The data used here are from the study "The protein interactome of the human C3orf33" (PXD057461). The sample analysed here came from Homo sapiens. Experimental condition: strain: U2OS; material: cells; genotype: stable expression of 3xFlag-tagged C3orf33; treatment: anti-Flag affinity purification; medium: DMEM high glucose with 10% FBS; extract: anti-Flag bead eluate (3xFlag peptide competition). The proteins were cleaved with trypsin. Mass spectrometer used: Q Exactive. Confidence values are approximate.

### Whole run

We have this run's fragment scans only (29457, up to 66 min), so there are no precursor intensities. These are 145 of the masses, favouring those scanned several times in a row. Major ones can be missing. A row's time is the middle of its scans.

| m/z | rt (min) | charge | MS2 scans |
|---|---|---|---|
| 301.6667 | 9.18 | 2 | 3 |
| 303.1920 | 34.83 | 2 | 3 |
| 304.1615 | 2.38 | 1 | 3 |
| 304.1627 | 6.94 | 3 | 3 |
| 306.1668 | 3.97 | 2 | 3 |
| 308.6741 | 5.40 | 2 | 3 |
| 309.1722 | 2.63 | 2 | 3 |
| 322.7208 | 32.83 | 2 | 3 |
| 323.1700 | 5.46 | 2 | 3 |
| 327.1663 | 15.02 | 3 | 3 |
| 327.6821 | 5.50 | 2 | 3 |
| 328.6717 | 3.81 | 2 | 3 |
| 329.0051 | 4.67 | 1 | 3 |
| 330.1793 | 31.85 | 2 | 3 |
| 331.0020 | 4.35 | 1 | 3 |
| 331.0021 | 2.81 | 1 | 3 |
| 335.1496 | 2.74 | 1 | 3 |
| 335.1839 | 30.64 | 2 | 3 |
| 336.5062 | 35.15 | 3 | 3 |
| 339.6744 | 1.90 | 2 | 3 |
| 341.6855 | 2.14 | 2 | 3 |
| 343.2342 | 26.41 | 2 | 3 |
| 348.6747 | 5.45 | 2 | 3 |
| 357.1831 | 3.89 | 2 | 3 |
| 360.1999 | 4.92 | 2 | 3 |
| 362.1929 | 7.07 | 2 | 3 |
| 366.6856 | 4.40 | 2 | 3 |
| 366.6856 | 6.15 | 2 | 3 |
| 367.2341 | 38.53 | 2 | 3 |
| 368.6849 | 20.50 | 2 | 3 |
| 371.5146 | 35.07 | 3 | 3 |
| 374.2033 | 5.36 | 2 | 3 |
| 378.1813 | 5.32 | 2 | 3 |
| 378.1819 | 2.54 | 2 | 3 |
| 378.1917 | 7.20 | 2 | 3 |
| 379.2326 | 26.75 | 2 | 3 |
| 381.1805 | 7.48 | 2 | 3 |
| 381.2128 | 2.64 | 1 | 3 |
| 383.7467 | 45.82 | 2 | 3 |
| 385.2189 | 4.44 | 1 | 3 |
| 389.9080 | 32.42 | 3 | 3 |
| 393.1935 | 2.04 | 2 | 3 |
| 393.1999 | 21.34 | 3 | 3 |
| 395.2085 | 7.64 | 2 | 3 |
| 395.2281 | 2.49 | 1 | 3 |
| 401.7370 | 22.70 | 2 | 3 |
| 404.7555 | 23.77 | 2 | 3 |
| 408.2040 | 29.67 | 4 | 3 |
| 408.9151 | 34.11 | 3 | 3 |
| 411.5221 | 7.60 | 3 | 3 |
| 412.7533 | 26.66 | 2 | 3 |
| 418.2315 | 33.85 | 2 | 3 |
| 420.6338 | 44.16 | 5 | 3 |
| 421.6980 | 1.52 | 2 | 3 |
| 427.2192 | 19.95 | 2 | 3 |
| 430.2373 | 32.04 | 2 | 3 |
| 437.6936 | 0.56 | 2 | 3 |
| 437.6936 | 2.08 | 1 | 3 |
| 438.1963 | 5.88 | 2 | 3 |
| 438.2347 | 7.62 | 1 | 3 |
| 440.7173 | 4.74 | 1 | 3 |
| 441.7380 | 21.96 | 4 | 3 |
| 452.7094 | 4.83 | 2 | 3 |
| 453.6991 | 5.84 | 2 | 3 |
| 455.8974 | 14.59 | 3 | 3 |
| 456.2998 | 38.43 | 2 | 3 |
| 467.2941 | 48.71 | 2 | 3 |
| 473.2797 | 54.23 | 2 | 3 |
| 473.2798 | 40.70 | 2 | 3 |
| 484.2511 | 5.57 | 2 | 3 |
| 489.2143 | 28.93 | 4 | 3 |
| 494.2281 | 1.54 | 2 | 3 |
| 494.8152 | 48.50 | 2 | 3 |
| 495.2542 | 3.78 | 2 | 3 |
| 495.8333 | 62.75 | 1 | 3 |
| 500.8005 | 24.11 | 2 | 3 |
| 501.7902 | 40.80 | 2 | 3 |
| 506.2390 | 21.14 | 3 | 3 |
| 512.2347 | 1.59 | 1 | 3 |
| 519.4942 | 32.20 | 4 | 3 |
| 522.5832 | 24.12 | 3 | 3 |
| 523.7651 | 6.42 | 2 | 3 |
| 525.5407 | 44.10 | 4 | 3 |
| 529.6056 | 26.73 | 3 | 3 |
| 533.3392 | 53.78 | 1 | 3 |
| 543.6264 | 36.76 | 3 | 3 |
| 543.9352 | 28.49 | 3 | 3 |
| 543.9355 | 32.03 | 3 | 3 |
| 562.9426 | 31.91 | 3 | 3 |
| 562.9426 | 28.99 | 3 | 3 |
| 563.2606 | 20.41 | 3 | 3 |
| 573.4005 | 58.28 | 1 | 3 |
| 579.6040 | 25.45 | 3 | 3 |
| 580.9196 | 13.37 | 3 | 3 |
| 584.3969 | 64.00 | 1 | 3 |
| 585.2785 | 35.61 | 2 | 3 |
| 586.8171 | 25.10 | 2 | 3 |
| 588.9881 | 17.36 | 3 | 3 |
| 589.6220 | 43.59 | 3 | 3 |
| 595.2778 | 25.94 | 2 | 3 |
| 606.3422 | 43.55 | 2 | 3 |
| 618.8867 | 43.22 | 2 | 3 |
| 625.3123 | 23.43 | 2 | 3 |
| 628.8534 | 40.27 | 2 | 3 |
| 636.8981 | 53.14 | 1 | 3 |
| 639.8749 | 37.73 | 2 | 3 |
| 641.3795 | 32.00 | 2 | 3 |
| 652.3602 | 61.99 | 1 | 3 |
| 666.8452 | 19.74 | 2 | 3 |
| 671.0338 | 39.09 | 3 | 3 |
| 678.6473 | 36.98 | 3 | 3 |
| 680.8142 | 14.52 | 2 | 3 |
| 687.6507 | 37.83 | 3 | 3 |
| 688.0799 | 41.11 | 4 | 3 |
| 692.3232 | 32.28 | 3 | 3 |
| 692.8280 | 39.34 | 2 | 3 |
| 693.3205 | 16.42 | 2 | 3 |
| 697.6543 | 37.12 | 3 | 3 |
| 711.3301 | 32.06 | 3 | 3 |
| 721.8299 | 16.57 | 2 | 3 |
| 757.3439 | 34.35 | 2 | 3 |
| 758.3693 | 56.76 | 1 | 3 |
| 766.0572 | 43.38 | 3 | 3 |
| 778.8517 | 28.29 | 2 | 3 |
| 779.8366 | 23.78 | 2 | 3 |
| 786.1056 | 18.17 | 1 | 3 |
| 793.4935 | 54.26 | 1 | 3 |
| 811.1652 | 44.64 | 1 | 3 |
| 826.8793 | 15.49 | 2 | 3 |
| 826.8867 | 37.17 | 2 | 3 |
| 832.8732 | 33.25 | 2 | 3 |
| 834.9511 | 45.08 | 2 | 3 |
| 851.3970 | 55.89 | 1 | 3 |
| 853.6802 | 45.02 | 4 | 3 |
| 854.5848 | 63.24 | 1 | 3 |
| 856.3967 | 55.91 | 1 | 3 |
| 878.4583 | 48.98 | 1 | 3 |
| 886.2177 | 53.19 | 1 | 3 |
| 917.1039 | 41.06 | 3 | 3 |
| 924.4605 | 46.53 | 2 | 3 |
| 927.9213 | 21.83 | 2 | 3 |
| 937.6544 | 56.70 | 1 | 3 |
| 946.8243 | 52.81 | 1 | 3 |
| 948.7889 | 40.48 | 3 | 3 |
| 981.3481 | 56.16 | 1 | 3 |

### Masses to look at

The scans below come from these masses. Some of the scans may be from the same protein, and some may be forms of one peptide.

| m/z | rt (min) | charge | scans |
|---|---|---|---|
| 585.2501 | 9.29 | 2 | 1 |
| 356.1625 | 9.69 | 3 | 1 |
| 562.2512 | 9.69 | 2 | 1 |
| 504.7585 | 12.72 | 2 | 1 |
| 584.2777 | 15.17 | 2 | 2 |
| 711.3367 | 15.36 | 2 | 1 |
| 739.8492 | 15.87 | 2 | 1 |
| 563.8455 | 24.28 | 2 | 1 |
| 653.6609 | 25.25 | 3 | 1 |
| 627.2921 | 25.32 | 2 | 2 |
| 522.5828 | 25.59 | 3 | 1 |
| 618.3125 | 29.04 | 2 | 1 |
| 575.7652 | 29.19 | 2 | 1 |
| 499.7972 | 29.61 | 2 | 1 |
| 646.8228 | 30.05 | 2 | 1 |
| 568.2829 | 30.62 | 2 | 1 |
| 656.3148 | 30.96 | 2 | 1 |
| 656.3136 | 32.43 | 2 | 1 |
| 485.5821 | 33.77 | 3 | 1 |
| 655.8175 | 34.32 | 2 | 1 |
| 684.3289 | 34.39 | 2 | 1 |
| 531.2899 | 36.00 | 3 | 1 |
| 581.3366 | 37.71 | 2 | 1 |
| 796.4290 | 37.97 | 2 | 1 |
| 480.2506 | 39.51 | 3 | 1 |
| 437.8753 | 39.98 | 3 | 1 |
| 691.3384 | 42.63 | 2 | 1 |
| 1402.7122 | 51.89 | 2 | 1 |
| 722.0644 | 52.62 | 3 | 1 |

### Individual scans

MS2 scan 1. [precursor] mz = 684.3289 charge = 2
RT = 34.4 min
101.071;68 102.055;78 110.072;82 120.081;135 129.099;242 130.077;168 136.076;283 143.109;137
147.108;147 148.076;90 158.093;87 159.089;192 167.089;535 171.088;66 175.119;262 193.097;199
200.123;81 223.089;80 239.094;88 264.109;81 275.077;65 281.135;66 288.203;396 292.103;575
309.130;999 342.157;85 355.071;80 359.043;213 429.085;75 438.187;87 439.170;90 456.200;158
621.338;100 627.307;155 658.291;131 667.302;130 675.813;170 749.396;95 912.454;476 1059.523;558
Best match: NH(cam)FYQFGEIR
Certainty: moderate, 75%
Could also be: none
Protein: Pre-mRNA-splicing factor RBM22 (RBM22, Q9NW64), if the peptide is right
What each peak is: imm(Q) 101.071, imm(E) 102.055, imm(H) 110.072, imm(F) 120.081, imm(Y) 136.076, y1-NH3 158.093, y1 175.119, a2 281.135, y2 288.203, b2-NH3 292.103, b2 309.130, H(cam)F internal 342.157, b3-H2O 438.187, b3-NH3 439.170, b3 456.200, y5 621.338, y9²⁺ 627.307, precursor-NH3²⁺ 675.813, y6 749.396, y7 912.454, y8 1059.523

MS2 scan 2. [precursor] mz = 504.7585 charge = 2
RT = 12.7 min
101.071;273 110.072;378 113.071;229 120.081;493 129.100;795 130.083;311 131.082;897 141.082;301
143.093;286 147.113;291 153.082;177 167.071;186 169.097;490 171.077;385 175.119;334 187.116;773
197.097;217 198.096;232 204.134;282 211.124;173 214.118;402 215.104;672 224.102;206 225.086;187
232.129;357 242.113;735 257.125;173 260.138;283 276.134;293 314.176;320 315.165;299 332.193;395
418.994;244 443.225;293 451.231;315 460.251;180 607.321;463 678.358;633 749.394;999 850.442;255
Best match: (cam)-TTAAFQQGK
Certainty: high, 90%
Could also be: none
Protein: U1 small nuclear ribonucleoprotein C (SNRPC, P09234)
What each peak is: imm(Q) 101.071, imm(F) 120.081, a1 131.082, y1 147.113, y2 204.134, a2 232.129, b2-H2O 242.113, QQ internal 257.125, FQ internal 276.134, y3-NH3 315.165, y3 332.193, y4-NH3 443.225, y4 460.251, y5 607.321, y6 678.358, y7 749.394, y8 850.442

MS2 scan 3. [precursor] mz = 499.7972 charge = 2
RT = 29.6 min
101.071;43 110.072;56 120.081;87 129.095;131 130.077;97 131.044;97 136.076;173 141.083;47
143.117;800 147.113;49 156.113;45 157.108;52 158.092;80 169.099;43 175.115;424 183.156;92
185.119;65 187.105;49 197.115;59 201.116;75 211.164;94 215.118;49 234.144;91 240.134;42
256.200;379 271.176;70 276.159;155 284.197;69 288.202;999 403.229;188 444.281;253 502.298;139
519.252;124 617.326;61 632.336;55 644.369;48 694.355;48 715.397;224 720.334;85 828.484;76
Best match: (cam)-LLAAEPLSK
Certainty: high, 85%
Could also be: none
Protein: Procollagen galactosyltransferase 1 (COLGALT1, Q8NBJ5)
What each peak is: a1 143.117, y1 147.113, y2 234.144, a2 256.200, b2 284.197, y4 444.281, y7 715.397, y8 828.484

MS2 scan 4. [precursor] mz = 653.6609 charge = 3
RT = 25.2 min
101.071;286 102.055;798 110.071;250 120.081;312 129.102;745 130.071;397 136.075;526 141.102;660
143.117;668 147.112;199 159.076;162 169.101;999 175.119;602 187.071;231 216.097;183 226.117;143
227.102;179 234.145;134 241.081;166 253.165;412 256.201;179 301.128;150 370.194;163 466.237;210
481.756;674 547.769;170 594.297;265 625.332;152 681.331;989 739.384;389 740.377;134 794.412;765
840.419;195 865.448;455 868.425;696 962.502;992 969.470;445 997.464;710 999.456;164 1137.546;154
Best match: (cam)-LRGPSGGGEEPALSQYQR
Certainty: low, 50%
Could also be: none
Protein: Nuclear pore complex protein Nup88 (NUP88, Q99567), if the peptide is right
What each peak is: imm(Q) 101.071, imm(E) 102.055, imm(Y) 136.075, a1 143.117, GE-CO internal 159.076, y1 175.119, GE internal 187.071, SQ internal 216.097, EP internal 227.102, b8²⁺ 370.194, y3 466.237, y8²⁺ 481.756, b11²⁺ 547.769, y4 594.297, b6 625.332, y5 681.331, b8 739.384, y6 794.412, y7 865.448, b9 868.425, y8 962.502, a10 969.470, b10 997.464

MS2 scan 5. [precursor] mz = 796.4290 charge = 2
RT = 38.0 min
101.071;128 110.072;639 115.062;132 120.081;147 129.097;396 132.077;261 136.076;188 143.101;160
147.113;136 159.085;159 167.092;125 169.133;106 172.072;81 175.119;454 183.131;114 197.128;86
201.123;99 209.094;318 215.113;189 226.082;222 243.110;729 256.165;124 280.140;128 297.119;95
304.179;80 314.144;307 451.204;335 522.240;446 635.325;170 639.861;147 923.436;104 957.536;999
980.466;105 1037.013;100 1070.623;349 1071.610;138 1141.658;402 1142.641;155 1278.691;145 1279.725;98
Best match: (cam)-NAAHALPTTLGALER
Certainty: moderate, 70%
Could also be: none
Protein: Procollagen galactosyltransferase 1 (COLGALT1, Q8NBJ5), if the peptide is right
What each peak is: imm(H) 110.072, b1 172.072, y1 175.119, a2 215.113, b2-NH3 226.082, b2 243.110, AAH internal 280.140, b3-NH3 297.119, b3 314.144, b4 451.204, b5 522.240, b6 635.325, y12²⁺ 639.861, y9 957.536, y10 1070.623, y11 1141.658

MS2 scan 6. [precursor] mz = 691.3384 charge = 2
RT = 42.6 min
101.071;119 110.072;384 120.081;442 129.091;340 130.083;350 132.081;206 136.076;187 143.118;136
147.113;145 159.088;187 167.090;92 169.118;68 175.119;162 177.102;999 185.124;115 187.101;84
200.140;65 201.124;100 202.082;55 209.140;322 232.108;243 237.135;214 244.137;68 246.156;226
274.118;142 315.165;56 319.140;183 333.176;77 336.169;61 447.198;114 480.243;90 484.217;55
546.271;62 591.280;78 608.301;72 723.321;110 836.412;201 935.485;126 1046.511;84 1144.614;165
Best match: (cam)-FNQVLDQFGEK
Certainty: moderate, 70%
Could also be: none
Protein: 26S proteasome non-ATPase regulatory subunit 3 (PSMD3, O43242), if the peptide is right
What each peak is: imm(Q) 101.071, imm(F) 120.081, y1 147.113, a1 177.102, y3-H2O 315.165, b2 319.140, y3 333.176, b3 447.198, y4 480.243, b4 546.271, y5-NH3 591.280, y5 608.301, y6 723.321, y7 836.412, y8 935.485, y9-NH3 1046.511

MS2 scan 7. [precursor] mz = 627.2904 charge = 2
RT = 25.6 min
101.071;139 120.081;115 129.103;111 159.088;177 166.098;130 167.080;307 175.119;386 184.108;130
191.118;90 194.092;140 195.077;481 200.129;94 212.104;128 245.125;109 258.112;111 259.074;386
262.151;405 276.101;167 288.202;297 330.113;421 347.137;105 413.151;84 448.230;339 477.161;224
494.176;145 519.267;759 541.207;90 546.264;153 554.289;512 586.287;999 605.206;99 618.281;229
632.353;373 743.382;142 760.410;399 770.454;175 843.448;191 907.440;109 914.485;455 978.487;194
Best match: QM(ox)AM(ox)QIAWSR
Certainty: very high, 99%
Could also be: none
Protein: Plasminogen receptor (KT) (PLGRKT, Q9HBL7)
What each peak is: a1 101.071, y1 175.119, b2-CH4SO 212.104, y2-NH3 245.125, b2-NH3 259.074, y2 262.151, b2 276.101, b3-NH3 330.113, b3 347.137, y3 448.230, b4 494.176, y4 519.267, b5-NH3 605.206, precursor-H2O²⁺ 618.281, y5 632.353, y6-NH3 743.382, y6 760.410, y7-CH4SO 843.448, y7 907.440, y8-CH4SO 914.485, y8 978.487

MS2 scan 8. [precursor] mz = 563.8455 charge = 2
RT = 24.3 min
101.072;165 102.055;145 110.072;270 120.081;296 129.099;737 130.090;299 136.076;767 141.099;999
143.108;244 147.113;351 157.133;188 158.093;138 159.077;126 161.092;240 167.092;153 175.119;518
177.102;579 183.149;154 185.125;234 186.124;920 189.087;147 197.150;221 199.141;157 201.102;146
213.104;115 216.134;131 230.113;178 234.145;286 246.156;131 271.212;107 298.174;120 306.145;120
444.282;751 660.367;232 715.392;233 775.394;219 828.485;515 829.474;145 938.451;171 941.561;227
Against scan 3, the neutral mass is about 128.10 Da heavier. Recurring here: that scan's y1, y2, y4, y7 and y8.
Best match: (cam)-KLLAAEPLSK
Certainty: moderate, 75%
Could also be: K(cam)LLAAEPLSK [very low, 15%]
Protein: Procollagen galactosyltransferase 1 (COLGALT1, Q8NBJ5)
What each peak is (first sequence): imm(E) 102.055, y1 147.113, b1 186.124, y2-H2O 216.134, y2 234.145, a2 271.212, PLS internal 298.174, y4 444.282, y7 715.392, y8 828.485, y9 941.561

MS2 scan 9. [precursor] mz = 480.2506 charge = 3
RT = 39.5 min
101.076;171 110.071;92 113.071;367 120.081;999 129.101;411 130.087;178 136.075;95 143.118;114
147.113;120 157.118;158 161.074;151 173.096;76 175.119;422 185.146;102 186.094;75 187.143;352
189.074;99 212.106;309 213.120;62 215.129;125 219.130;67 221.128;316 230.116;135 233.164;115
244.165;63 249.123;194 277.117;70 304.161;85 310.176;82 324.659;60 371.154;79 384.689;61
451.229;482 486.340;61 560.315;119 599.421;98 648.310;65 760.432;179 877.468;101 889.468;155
Best match: GMITFESIE(cam)KAR
Certainty: very low, 25%
Could also be: GMITFESIEK(cam)AR [very low, 15%]
Protein: Plasminogen receptor (KT) (PLGRKT, Q9HBL7), if the peptide is right
What each peak is (first sequence): imm(F) 120.081, a2 161.074, y1 175.119, y4 560.315, y6 760.432, y7 889.468

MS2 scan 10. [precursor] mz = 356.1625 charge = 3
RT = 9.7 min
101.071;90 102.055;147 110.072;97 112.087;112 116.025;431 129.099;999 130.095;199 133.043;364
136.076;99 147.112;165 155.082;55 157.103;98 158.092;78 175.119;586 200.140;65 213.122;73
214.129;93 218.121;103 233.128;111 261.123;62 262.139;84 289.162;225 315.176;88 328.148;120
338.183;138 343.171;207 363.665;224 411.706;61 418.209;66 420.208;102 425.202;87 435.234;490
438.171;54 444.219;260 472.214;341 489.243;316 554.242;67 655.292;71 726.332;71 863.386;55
Best match: RGEEC(cam)PYR
Certainty: very high, 99%
Could also be: none
Protein: Pre-mRNA-splicing factor RBM22 (RBM22, Q9NW64)
What each peak is: imm(E) 102.055, imm(R-NH3) 112.087, imm(C(cam)) 133.043, imm(Y) 136.076, y1-NH3 158.092, y1 175.119, b2 214.129, y3²⁺ 218.121, a3 315.176, y2 338.183, b3 343.171, y3-NH3 418.209, y3 435.234, b7-NH3²⁺ 438.171, a4 444.219, b4 472.214

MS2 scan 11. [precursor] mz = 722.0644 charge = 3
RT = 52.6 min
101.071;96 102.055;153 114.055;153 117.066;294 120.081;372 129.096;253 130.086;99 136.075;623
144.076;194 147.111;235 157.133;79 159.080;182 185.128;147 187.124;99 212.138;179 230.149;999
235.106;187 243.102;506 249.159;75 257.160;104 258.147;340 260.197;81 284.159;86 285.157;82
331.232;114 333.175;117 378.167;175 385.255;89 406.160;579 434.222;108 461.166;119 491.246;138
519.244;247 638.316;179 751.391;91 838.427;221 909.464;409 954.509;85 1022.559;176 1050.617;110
Best match: (cam)-SLYALFSQFGHVVDIVALK
Certainty: very low, 30%
Could also be: none
Protein: U2 small nuclear ribonucleoprotein B'' (SNRPB2, P08579), if the peptide is right
What each peak is: imm(Q) 101.071, a1 117.066, imm(F) 120.081, y1-NH3 130.086, imm(Y) 136.075, y1 147.111, a2 230.149, b2 258.147, y2 260.197, y3 331.232, y10 1050.617

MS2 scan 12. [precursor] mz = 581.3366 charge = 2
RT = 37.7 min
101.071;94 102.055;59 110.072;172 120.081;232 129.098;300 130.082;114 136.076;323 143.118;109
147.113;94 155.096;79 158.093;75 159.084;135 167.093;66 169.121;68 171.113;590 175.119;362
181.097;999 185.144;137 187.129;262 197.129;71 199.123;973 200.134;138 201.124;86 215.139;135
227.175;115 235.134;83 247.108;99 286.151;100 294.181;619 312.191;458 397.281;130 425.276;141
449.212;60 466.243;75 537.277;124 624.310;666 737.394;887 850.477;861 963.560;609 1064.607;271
Best match: PTIILSAYQR
Certainty: very high, 99%
Could also be: none
Protein: Nuclear pore complex protein Nup88 (NUP88, Q99567)
What each peak is: imm(Q) 101.071, imm(Y) 136.076, y1-NH3 158.093, a2 171.113, y1 175.119, b2-H2O 181.097, TI-H2O internal 197.129, LS internal 201.124, TI internal 215.139, II internal 227.175, y2-NH3 286.151, b3-H2O 294.181, b3 312.191, a4 397.281, b4 425.276, y3-NH3 449.212, y3 466.243, y4 537.277, y5 624.310, y6 737.394, y7 850.477, y8 963.560, y9 1064.607

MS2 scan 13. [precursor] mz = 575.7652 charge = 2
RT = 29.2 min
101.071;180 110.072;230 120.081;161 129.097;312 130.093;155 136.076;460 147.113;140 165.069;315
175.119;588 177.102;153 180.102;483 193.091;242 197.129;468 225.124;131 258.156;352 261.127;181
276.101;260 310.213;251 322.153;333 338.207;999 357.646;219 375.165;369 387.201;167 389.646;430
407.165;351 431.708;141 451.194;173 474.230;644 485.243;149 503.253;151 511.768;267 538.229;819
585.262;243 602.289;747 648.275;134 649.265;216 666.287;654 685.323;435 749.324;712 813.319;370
Best match: (pyro)-QLIM(ox)QSEM(ox)R
Certainty: very high, 99%
Could also be: none
Protein: Plasminogen receptor (KT) (PLGRKT, Q9HBL7)
What each peak is: imm(Q) 101.071, y1 175.119, a2 197.129, b2 225.124, y2-CH4SO 258.156, IM(ox) internal 261.127, M(ox)Q internal 276.101, a3 310.213, y2 322.153, b3 338.207, y6-CH4SO²⁺ 375.165, y3-CH4SO 387.201, y6²⁺ 407.165, y3 451.194, y4-CH4SO 474.230, b4 485.243, y4 538.229, y5-CH4SO 602.289, y5-H2O 648.275, y5-NH3 649.265, y5 666.287, y6-CH4SO 749.324, y6 813.319

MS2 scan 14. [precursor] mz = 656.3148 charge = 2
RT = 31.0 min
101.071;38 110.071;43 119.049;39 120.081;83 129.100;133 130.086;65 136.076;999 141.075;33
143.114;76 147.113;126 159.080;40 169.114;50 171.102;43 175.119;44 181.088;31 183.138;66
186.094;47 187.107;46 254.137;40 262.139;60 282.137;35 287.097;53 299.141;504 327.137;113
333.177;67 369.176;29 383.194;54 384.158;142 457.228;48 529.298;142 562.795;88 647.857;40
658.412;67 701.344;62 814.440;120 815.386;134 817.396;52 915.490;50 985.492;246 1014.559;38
Best match: YYGIND(cam)PVADK
Certainty: high, 90%
Could also be: none
Protein: Pre-mRNA-splicing factor RBM22 (RBM22, Q9NW64)
What each peak is: y1-NH3 130.086, imm(Y) 136.076, y1 147.113, y2 262.139, ND(cam) internal 287.097, a2 299.141, b2 327.137, y3 333.177, D(cam)PV internal 369.176, PVAD internal 383.194, b3 384.158, y5 529.298, y6 701.344, y7 815.386, y9 985.492

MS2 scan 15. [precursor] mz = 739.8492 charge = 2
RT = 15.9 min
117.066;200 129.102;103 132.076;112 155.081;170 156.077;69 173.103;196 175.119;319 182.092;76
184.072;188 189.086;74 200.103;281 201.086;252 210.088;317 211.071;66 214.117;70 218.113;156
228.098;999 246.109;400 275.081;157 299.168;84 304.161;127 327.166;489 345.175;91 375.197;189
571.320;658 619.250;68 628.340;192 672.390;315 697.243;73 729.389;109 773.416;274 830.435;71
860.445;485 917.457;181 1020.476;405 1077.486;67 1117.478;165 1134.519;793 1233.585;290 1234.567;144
Best match: (cam)-STVNC(cam)STTPVAER
Certainty: moderate, 70%
Could also be: none
Protein: Nuclear pore complex protein Nup88 (NUP88, Q99567), if the peptide is right
What each peak is: a1 117.066, y1 175.119, ST internal 189.086, AE internal 201.086, VN internal 214.117, a2 218.113, b2-H2O 228.098, b2 246.109, NC(cam) internal 275.081, y2 304.161, b3-H2O 327.166, b3 345.175, y3 375.197, y5 571.320, b5 619.250, y7 773.416, y8 860.445, y9 1020.476, y10 1134.519, y11 1233.585

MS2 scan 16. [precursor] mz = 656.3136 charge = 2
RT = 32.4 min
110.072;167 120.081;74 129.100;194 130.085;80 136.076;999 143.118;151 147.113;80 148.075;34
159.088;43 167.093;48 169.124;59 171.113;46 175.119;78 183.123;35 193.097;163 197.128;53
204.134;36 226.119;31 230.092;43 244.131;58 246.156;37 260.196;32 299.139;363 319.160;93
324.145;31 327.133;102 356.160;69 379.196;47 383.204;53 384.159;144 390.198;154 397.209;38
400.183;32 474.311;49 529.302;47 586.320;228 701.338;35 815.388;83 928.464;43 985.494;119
The same precursor as scan 14. A modification may sit on another residue here, which would move the fragments between the two sites. The peaks in common include scan 14's b2, b3, y1, y6, y7 and y9.
Best match: YYGINDPVAD(cam)K
Certainty: moderate, 75%
Could also be: none
Protein: Pre-mRNA-splicing factor RBM22 (RBM22, Q9NW64), if the peptide is right
What each peak is: y1-NH3 130.085, imm(Y) 136.076, GI-CO internal 143.118, y1 147.113, GI internal 171.113, PV internal 197.128, a2 299.139, y2 319.160, b2 327.133, a3 356.160, b3 384.159, y3 390.198, GIND internal 400.183, y5 586.320, y6 701.338, y7 815.388, y8 928.464, y9 985.494

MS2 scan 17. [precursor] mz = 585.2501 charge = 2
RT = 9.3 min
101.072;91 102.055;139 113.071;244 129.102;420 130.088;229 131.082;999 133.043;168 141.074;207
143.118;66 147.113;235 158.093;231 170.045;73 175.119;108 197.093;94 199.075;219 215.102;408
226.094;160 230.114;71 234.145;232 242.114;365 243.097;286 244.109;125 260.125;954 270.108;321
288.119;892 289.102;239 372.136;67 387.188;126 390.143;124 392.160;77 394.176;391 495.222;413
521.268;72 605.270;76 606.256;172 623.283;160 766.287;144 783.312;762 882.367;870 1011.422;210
Best match: (cam)-TEVC(cam)QTC(cam)SK
Certainty: high, 85%
Could also be: none
Protein: Pre-mRNA-splicing factor RBM22 (RBM22, Q9NW64)
What each peak is: imm(Q) 101.072, imm(E) 102.055, y1-H2O 129.102, y1-NH3 130.088, a1 131.082, imm(C(cam)) 133.043, y1 147.113, QT internal 230.114, y2 234.145, a2 260.125, b2-H2O 270.108, b2 288.119, C(cam)QT-H2O internal 372.136, b3 387.188, C(cam)QT internal 390.143, y6²⁺ 392.160, y3 394.176, y4 495.222, y5-H2O 605.270, y5-NH3 606.256, y5 623.283, y6-NH3 766.287, y6 783.312, y8 1011.422

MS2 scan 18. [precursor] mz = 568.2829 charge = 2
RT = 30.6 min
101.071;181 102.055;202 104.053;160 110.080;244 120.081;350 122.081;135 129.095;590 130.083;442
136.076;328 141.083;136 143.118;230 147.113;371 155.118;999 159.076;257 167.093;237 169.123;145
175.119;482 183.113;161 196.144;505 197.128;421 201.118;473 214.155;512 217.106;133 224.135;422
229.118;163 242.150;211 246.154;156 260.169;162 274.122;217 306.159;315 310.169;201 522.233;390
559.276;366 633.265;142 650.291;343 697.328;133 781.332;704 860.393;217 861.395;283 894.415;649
Best match: QLIMQSEMR
Certainty: very high, 99%
Could also be: none
Protein: Plasminogen receptor (KT) (PLGRKT, Q9HBL7)
What each peak is: a1 101.071, imm(E) 102.055, imm(M) 104.053, y1 175.119, a2 214.155, b2 242.150, y2 306.159, y4 522.233, precursor-H2O²⁺ 559.276, y5-NH3 633.265, y5 650.291, y6 781.332, y7 894.415

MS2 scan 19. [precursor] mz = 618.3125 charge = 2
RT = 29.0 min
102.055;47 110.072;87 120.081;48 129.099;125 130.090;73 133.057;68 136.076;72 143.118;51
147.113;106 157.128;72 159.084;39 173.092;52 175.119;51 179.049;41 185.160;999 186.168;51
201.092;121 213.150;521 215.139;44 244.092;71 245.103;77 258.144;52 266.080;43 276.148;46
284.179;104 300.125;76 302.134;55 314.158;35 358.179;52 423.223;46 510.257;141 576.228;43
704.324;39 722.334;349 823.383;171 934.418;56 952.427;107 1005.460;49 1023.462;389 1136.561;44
Best match: VLAETPDSFEK
Certainty: very high, 99%
Could also be: none
Protein: Nuclear pore complex protein Nup88 (NUP88, Q99567)
What each peak is: imm(E) 102.055, imm(F) 120.081, y1 147.113, y2-H2O 258.144, AET internal 302.134, y3 423.223, y4 510.257, PDSFE internal 576.228, y6-H2O 704.324, y6 722.334, y7 823.383, y8-H2O 934.418, y8 952.427, y9-H2O 1005.460, y9 1023.462

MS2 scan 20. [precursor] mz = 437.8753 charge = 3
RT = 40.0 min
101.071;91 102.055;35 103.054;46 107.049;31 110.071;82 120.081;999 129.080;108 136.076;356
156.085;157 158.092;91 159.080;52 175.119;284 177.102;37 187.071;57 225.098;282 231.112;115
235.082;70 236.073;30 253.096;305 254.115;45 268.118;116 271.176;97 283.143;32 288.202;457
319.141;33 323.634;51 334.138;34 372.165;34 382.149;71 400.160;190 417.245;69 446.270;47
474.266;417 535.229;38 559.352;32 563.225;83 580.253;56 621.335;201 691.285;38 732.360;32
Best match: N(deam)HFYQFGEIR
Certainty: very high, 99%
Could also be: none
Protein: Pre-mRNA-splicing factor RBM22 (RBM22, Q9NW64)
What each peak is: imm(Q) 101.071, imm(E) 102.055, imm(H) 110.071, imm(F) 120.081, imm(Y) 136.076, y1-NH3 158.092, y1 175.119, GE internal 187.071, a2 225.098, b2-H2O 235.082, b2 253.096, y2-NH3 271.176, y2 288.202, FGE internal 334.138, a3 372.165, b3-H2O 382.149, b3 400.160, y3 417.245, y4 474.266, a4 535.229, b4 563.225, y5 621.335, b5 691.285, y6-NH3 732.360

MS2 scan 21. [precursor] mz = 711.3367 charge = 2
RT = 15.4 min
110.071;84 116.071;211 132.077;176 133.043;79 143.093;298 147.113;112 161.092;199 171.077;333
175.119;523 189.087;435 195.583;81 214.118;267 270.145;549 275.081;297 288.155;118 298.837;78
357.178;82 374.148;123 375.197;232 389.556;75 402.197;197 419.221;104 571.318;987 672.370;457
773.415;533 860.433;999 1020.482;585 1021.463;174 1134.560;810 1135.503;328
Best match: STVNC(cam)STTPVAER
Certainty: very high, 99%
Could also be: none
Protein: Nuclear pore complex protein Nup88 (NUP88, Q99567)
What each peak is: imm(C(cam)) 133.043, a2 161.092, b2-H2O 171.077, y1 175.119, b2 189.087, VN internal 214.118, b3-H2O 270.145, NC(cam) internal 275.081, b3 288.155, VNC(cam) internal 374.148, y3 375.197, b4 402.197, y5 571.318, y6 672.370, y7 773.415, y8 860.433, y9 1020.482

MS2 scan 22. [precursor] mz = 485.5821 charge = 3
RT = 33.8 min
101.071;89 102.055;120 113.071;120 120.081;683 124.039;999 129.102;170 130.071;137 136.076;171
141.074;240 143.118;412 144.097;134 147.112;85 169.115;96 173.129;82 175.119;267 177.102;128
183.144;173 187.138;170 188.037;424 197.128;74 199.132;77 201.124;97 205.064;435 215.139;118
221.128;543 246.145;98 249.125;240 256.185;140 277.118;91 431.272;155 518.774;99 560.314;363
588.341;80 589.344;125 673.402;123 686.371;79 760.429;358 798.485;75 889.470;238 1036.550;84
Best match: GM(ox)ITFESIEK(cam)AR
Certainty: moderate, 70%
Could also be: none
Protein: Plasminogen receptor (KT) (PLGRKT, Q9HBL7), if the peptide is right
What each peak is: imm(E) 102.055, imm(F) 120.081, y1 175.119, b2 205.064, y3 431.272, y8²⁺ 518.774, y4 560.314, y5 673.402, y6 760.429, y7 889.470, y8 1036.550

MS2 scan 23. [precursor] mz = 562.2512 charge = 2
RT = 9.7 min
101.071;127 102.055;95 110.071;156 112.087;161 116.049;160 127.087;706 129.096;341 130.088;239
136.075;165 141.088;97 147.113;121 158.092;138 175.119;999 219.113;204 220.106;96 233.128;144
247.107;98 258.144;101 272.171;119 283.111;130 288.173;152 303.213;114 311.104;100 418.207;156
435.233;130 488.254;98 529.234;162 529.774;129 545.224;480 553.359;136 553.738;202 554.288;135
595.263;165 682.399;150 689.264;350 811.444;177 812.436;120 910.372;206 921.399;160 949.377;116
Against scan 10, this peptide measures about 57.02 Da heavier. Recurring here: that scan's y1 and y3. Moved by the same mass: scan 10's b4 to 529.234.
Best match: (cam)-RGEEC(cam)PYR
Certainty: low, 55%
Could also be: none
Protein: Pre-mRNA-splicing factor RBM22 (RBM22, Q9NW64), if the peptide is right
What each peak is: imm(E) 102.055, imm(R-NH3) 112.087, imm(Y) 136.075, y1-NH3 158.092, y1 175.119, y3-NH3 418.207, y3 435.233, b4 529.234, precursor-NH3²⁺ 553.738, y4 595.263, b5 689.264, y7 910.372, b7 949.377

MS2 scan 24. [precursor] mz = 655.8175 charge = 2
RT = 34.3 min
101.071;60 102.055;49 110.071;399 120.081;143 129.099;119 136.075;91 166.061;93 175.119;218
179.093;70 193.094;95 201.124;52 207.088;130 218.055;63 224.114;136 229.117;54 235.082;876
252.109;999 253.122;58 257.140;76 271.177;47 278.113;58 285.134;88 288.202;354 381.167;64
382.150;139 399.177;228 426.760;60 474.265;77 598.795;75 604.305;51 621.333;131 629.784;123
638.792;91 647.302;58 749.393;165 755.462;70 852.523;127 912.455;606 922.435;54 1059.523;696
Against scan 20, this peptide measures about 0.98 Da lighter. Shared peaks include that scan's y1, y2, y4 and y5. Moved by the same mass: that scan's b2 to 252.109, b3 to 399.177.
Best match: NHFYQFGEIR
Certainty: very high, 99%
Could also be: none
Protein: Pre-mRNA-splicing factor RBM22 (RBM22, Q9NW64)
What each peak is: imm(Q) 101.071, imm(E) 102.055, imm(H) 110.071, imm(F) 120.081, imm(Y) 136.075, y1 175.119, a2 224.114, b2-NH3 235.082, b2 252.109, HF-CO internal 257.140, y2-NH3 271.177, HF internal 285.134, y2 288.202, b3-H2O 381.167, b3-NH3 382.150, b3 399.177, y4 474.265, y9²⁺ 598.795, y5-NH3 604.305, y5 621.333, precursor-NH3²⁺ 647.302, y6 749.393, y7 912.455, y8 1059.523

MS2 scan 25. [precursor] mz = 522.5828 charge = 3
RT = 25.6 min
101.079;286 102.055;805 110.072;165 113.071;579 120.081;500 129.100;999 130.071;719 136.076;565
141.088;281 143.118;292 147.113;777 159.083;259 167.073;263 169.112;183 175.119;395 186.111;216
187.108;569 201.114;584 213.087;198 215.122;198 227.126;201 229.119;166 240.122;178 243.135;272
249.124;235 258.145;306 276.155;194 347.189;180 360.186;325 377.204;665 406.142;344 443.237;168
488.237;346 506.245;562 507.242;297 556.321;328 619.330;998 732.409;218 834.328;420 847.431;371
Best match: (cam)-M(ox)KGEAEDILETEK
Certainty: low, 45%
Could also be: M(ox)KGEAE(cam)DILETEK [very low, 10%]; M(ox)KGE(cam)AEDILETEK [very low, 10%]; M(ox)K(cam)GEAEDILETEK [very low, 5%]
Protein: Plasminogen receptor (KT) (PLGRKT, Q9HBL7), if the peptide is right
What each peak is (first sequence): imm(E) 102.055, y1 147.113, y2-H2O 258.145, y2 276.155, y3 377.204, y4-H2O 488.237, y4 506.245, y5 619.330, y6 732.409, b7 834.328

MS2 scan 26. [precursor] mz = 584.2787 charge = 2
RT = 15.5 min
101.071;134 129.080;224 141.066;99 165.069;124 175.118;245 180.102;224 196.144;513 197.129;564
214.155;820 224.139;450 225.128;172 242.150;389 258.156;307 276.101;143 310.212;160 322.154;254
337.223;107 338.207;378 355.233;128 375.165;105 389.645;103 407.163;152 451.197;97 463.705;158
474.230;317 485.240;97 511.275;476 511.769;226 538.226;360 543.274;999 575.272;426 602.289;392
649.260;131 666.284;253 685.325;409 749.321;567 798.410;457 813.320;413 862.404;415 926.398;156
Against scan 13, this peptide measures about 17.03 Da heavier. Recurring here: scan 13's y1, y2, y3, y4, y5, y6 and y6²⁺. Shifted by that mass: scan 13's b2 to 242.150, b3 to 355.233.
Best match: QLIM(ox)QSEM(ox)R
Certainty: very high, 99%
Could also be: none
Protein: Plasminogen receptor (KT) (PLGRKT, Q9HBL7)
What each peak is: a1 101.071, y1 175.118, a2 214.155, b2-H2O 224.139, b2 242.150, y2-CH4SO 258.156, M(ox)Q internal 276.101, y2 322.154, b3-H2O 337.223, b3-NH3 338.207, b3 355.233, y6-CH4SO²⁺ 375.165, y6²⁺ 407.163, y3 451.197, y7²⁺ 463.705, y4-CH4SO 474.230, b4-NH3 485.240, y4 538.226, precursor-H2O²⁺ 575.272, y5-CH4SO 602.289, y5-NH3 649.260, y5 666.284, y6-CH4SO 749.321, y6 813.320, y7-CH4SO 862.404, y7 926.398

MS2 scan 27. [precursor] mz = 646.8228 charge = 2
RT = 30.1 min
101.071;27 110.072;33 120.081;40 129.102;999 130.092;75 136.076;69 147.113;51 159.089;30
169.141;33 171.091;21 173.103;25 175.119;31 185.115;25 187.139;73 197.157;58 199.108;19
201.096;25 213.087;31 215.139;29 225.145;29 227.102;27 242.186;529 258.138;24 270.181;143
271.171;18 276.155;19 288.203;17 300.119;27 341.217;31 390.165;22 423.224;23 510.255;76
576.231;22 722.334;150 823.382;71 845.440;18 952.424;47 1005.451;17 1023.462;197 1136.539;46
Relative to scan 19, this peptide measures about 57.02 Da heavier. The peaks in common include scan 19's y1, y3, y4, y6, y7, y8 and y9.
Best match: (cam)-VLAETPDSFEK
Certainty: high, 85%
Could also be: none
Protein: Nuclear pore complex protein Nup88 (NUP88, Q99567)
What each peak is: imm(F) 120.081, a1 129.102, y1 147.113, TP internal 199.108, PD internal 213.087, a2 242.186, b2 270.181, y2 276.155, PDS internal 300.119, b3 341.217, y3 423.224, y4 510.255, PDSFE internal 576.231, y6 722.334, y7 823.382, y8 952.424, y9-H2O 1005.451, y9 1023.462, y10 1136.539

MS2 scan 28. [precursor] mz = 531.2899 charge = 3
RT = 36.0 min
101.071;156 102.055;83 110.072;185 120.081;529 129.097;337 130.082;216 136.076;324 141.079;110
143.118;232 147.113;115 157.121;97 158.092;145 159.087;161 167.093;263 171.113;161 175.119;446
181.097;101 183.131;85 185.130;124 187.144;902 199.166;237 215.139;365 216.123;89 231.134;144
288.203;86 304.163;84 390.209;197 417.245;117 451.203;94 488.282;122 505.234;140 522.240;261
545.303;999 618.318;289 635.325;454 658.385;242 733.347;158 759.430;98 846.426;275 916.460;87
Best match: NAAH(cam)ALPTTLGALER
Certainty: low, 40%
Could also be: (cam)-NAAHALPTTLGALER [very low, 35%]
Protein: Procollagen galactosyltransferase 1 (COLGALT1, Q8NBJ5), if the peptide is right
What each peak is (first sequence): imm(E) 102.055, imm(H) 110.072, a2 158.092, y1 175.119, y2 304.163, y3 417.245, b4 451.203, y4 488.282, b5 522.240, y5 545.303, b6 635.325, y6 658.385, y7 759.430, b9-H2O 916.460

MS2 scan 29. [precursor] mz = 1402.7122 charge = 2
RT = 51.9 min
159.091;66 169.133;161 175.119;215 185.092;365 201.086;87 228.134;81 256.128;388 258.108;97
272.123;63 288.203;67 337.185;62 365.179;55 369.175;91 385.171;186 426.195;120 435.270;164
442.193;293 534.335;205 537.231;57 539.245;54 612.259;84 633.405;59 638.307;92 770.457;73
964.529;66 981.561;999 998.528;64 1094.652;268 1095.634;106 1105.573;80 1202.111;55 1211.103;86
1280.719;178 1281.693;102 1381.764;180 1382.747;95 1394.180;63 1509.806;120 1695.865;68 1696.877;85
Best match: (ac)-AAAEGPVGDGELWQTWLPNHVVFLR
Certainty: very high, 99%
Could also be: none
Protein: Nuclear pore complex protein Nup88 (NUP88, Q99567)
What each peak is: imm(W) 159.091, y1 175.119, b2 185.092, AE internal 201.086, a3 228.134, b3 256.128, AEG internal 258.108, AAE internal 272.123, y2 288.203, PVGD internal 369.175, b4 385.171, PVGDG internal 426.195, y3 435.270, b5 442.193, y4 534.335, b6 539.245, y5 633.405, b7 638.307, y6 770.457, y8-NH3 964.529, y8 981.561, y9 1094.652, y21-NH3²⁺ 1202.111, y10 1280.719, y11 1381.764, precursor-NH3²⁺ 1394.180

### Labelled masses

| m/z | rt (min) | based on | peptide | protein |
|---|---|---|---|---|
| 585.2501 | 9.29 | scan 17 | (cam)-TEVC(cam)QTC(cam)SK | RBM22 |
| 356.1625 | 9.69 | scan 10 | RGEEC(cam)PYR | RBM22 |
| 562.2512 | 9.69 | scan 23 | (cam)-RGEEC(cam)PYR (uncertain) | RBM22, if the peptide is right |
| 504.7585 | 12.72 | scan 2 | (cam)-TTAAFQQGK | SNRPC |
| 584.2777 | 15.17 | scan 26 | QLIM(ox)QSEM(ox)R | PLGRKT |
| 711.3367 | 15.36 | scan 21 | STVNC(cam)STTPVAER | NUP88 |
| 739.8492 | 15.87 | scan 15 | (cam)-STVNC(cam)STTPVAER (uncertain) | NUP88, if the peptide is right |
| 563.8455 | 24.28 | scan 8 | (cam)-KLLAAEPLSK (site uncertain) | COLGALT1 |
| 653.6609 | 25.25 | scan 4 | (cam)-LRGPSGGGEEPALSQYQR (uncertain) | NUP88, if the peptide is right |
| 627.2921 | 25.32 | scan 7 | QM(ox)AM(ox)QIAWSR | PLGRKT |
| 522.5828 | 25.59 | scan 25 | (cam)-M(ox)KGEAEDILETEK (only a guess) | PLGRKT, if the peptide is right |
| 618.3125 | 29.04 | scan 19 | VLAETPDSFEK | NUP88 |
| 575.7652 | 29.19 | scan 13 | (pyro)-QLIM(ox)QSEM(ox)R | PLGRKT |
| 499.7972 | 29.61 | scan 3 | (cam)-LLAAEPLSK | COLGALT1 |
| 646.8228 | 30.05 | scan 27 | (cam)-VLAETPDSFEK | NUP88 |
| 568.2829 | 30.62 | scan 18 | QLIMQSEMR | PLGRKT |
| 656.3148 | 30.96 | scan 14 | YYGIND(cam)PVADK | RBM22 |
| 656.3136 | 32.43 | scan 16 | YYGINDPVAD(cam)K (uncertain) | RBM22, if the peptide is right |
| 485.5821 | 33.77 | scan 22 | GM(ox)ITFESIEK(cam)AR (uncertain) | PLGRKT, if the peptide is right |
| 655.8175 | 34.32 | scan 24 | NHFYQFGEIR | RBM22 |
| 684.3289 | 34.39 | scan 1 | NH(cam)FYQFGEIR (uncertain) | RBM22, if the peptide is right |
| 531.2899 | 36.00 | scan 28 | NAAH(cam)ALPTTLGALER (only a guess) | COLGALT1, if the peptide is right |
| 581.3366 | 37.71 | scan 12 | PTIILSAYQR | NUP88 |
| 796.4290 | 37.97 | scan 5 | (cam)-NAAHALPTTLGALER (uncertain) | COLGALT1, if the peptide is right |
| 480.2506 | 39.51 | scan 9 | GMITFESIE(cam)KAR (only a guess) | PLGRKT, if the peptide is right |
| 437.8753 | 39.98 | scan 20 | N(deam)HFYQFGEIR | RBM22 |
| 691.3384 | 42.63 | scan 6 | (cam)-FNQVLDQFGEK (uncertain) | PSMD3, if the peptide is right |
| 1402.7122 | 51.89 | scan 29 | (ac)-AAAEGPVGDGELWQTWLPNHVVFLR | NUP88 |
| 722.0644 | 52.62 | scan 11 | (cam)-SLYALFSQFGHVVDIVALK (only a guess) | SNRPB2, if the peptide is right |

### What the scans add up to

- Scans 3 and 8: 2 peptides of Procollagen galactosyltransferase 1 (COLGALT1, Q8NBJ5). These scans cover residues 508-517 of its 622 residues. Scans 5 and 28 may belong here too.
- Scans 7, 13, 18 and 26: 2 peptides of Plasminogen receptor (KT) (PLGRKT, Q9HBL7). These scans cover residues 31-39 and 42-51 of its 147 residues. Scans 9, 22 and 25 may belong here too.
- Scans 10, 14, 17, 20 and 24: 4 peptides of Pre-mRNA-splicing factor RBM22 (RBM22, Q9NW64). These scans cover residues 68-76, 175-182, 202-212 and 250-259 of its 420 residues. Scans 1, 16 and 23 may belong here too.
- Scans 12, 19, 21, 27 and 29: 4 peptides of Nuclear pore complex protein Nup88 (NUP88, Q99567). These scans cover residues 2-26, 151-163, 521-531 and 702-711 of its 741 residues. Scans 4 and 15 may belong here too.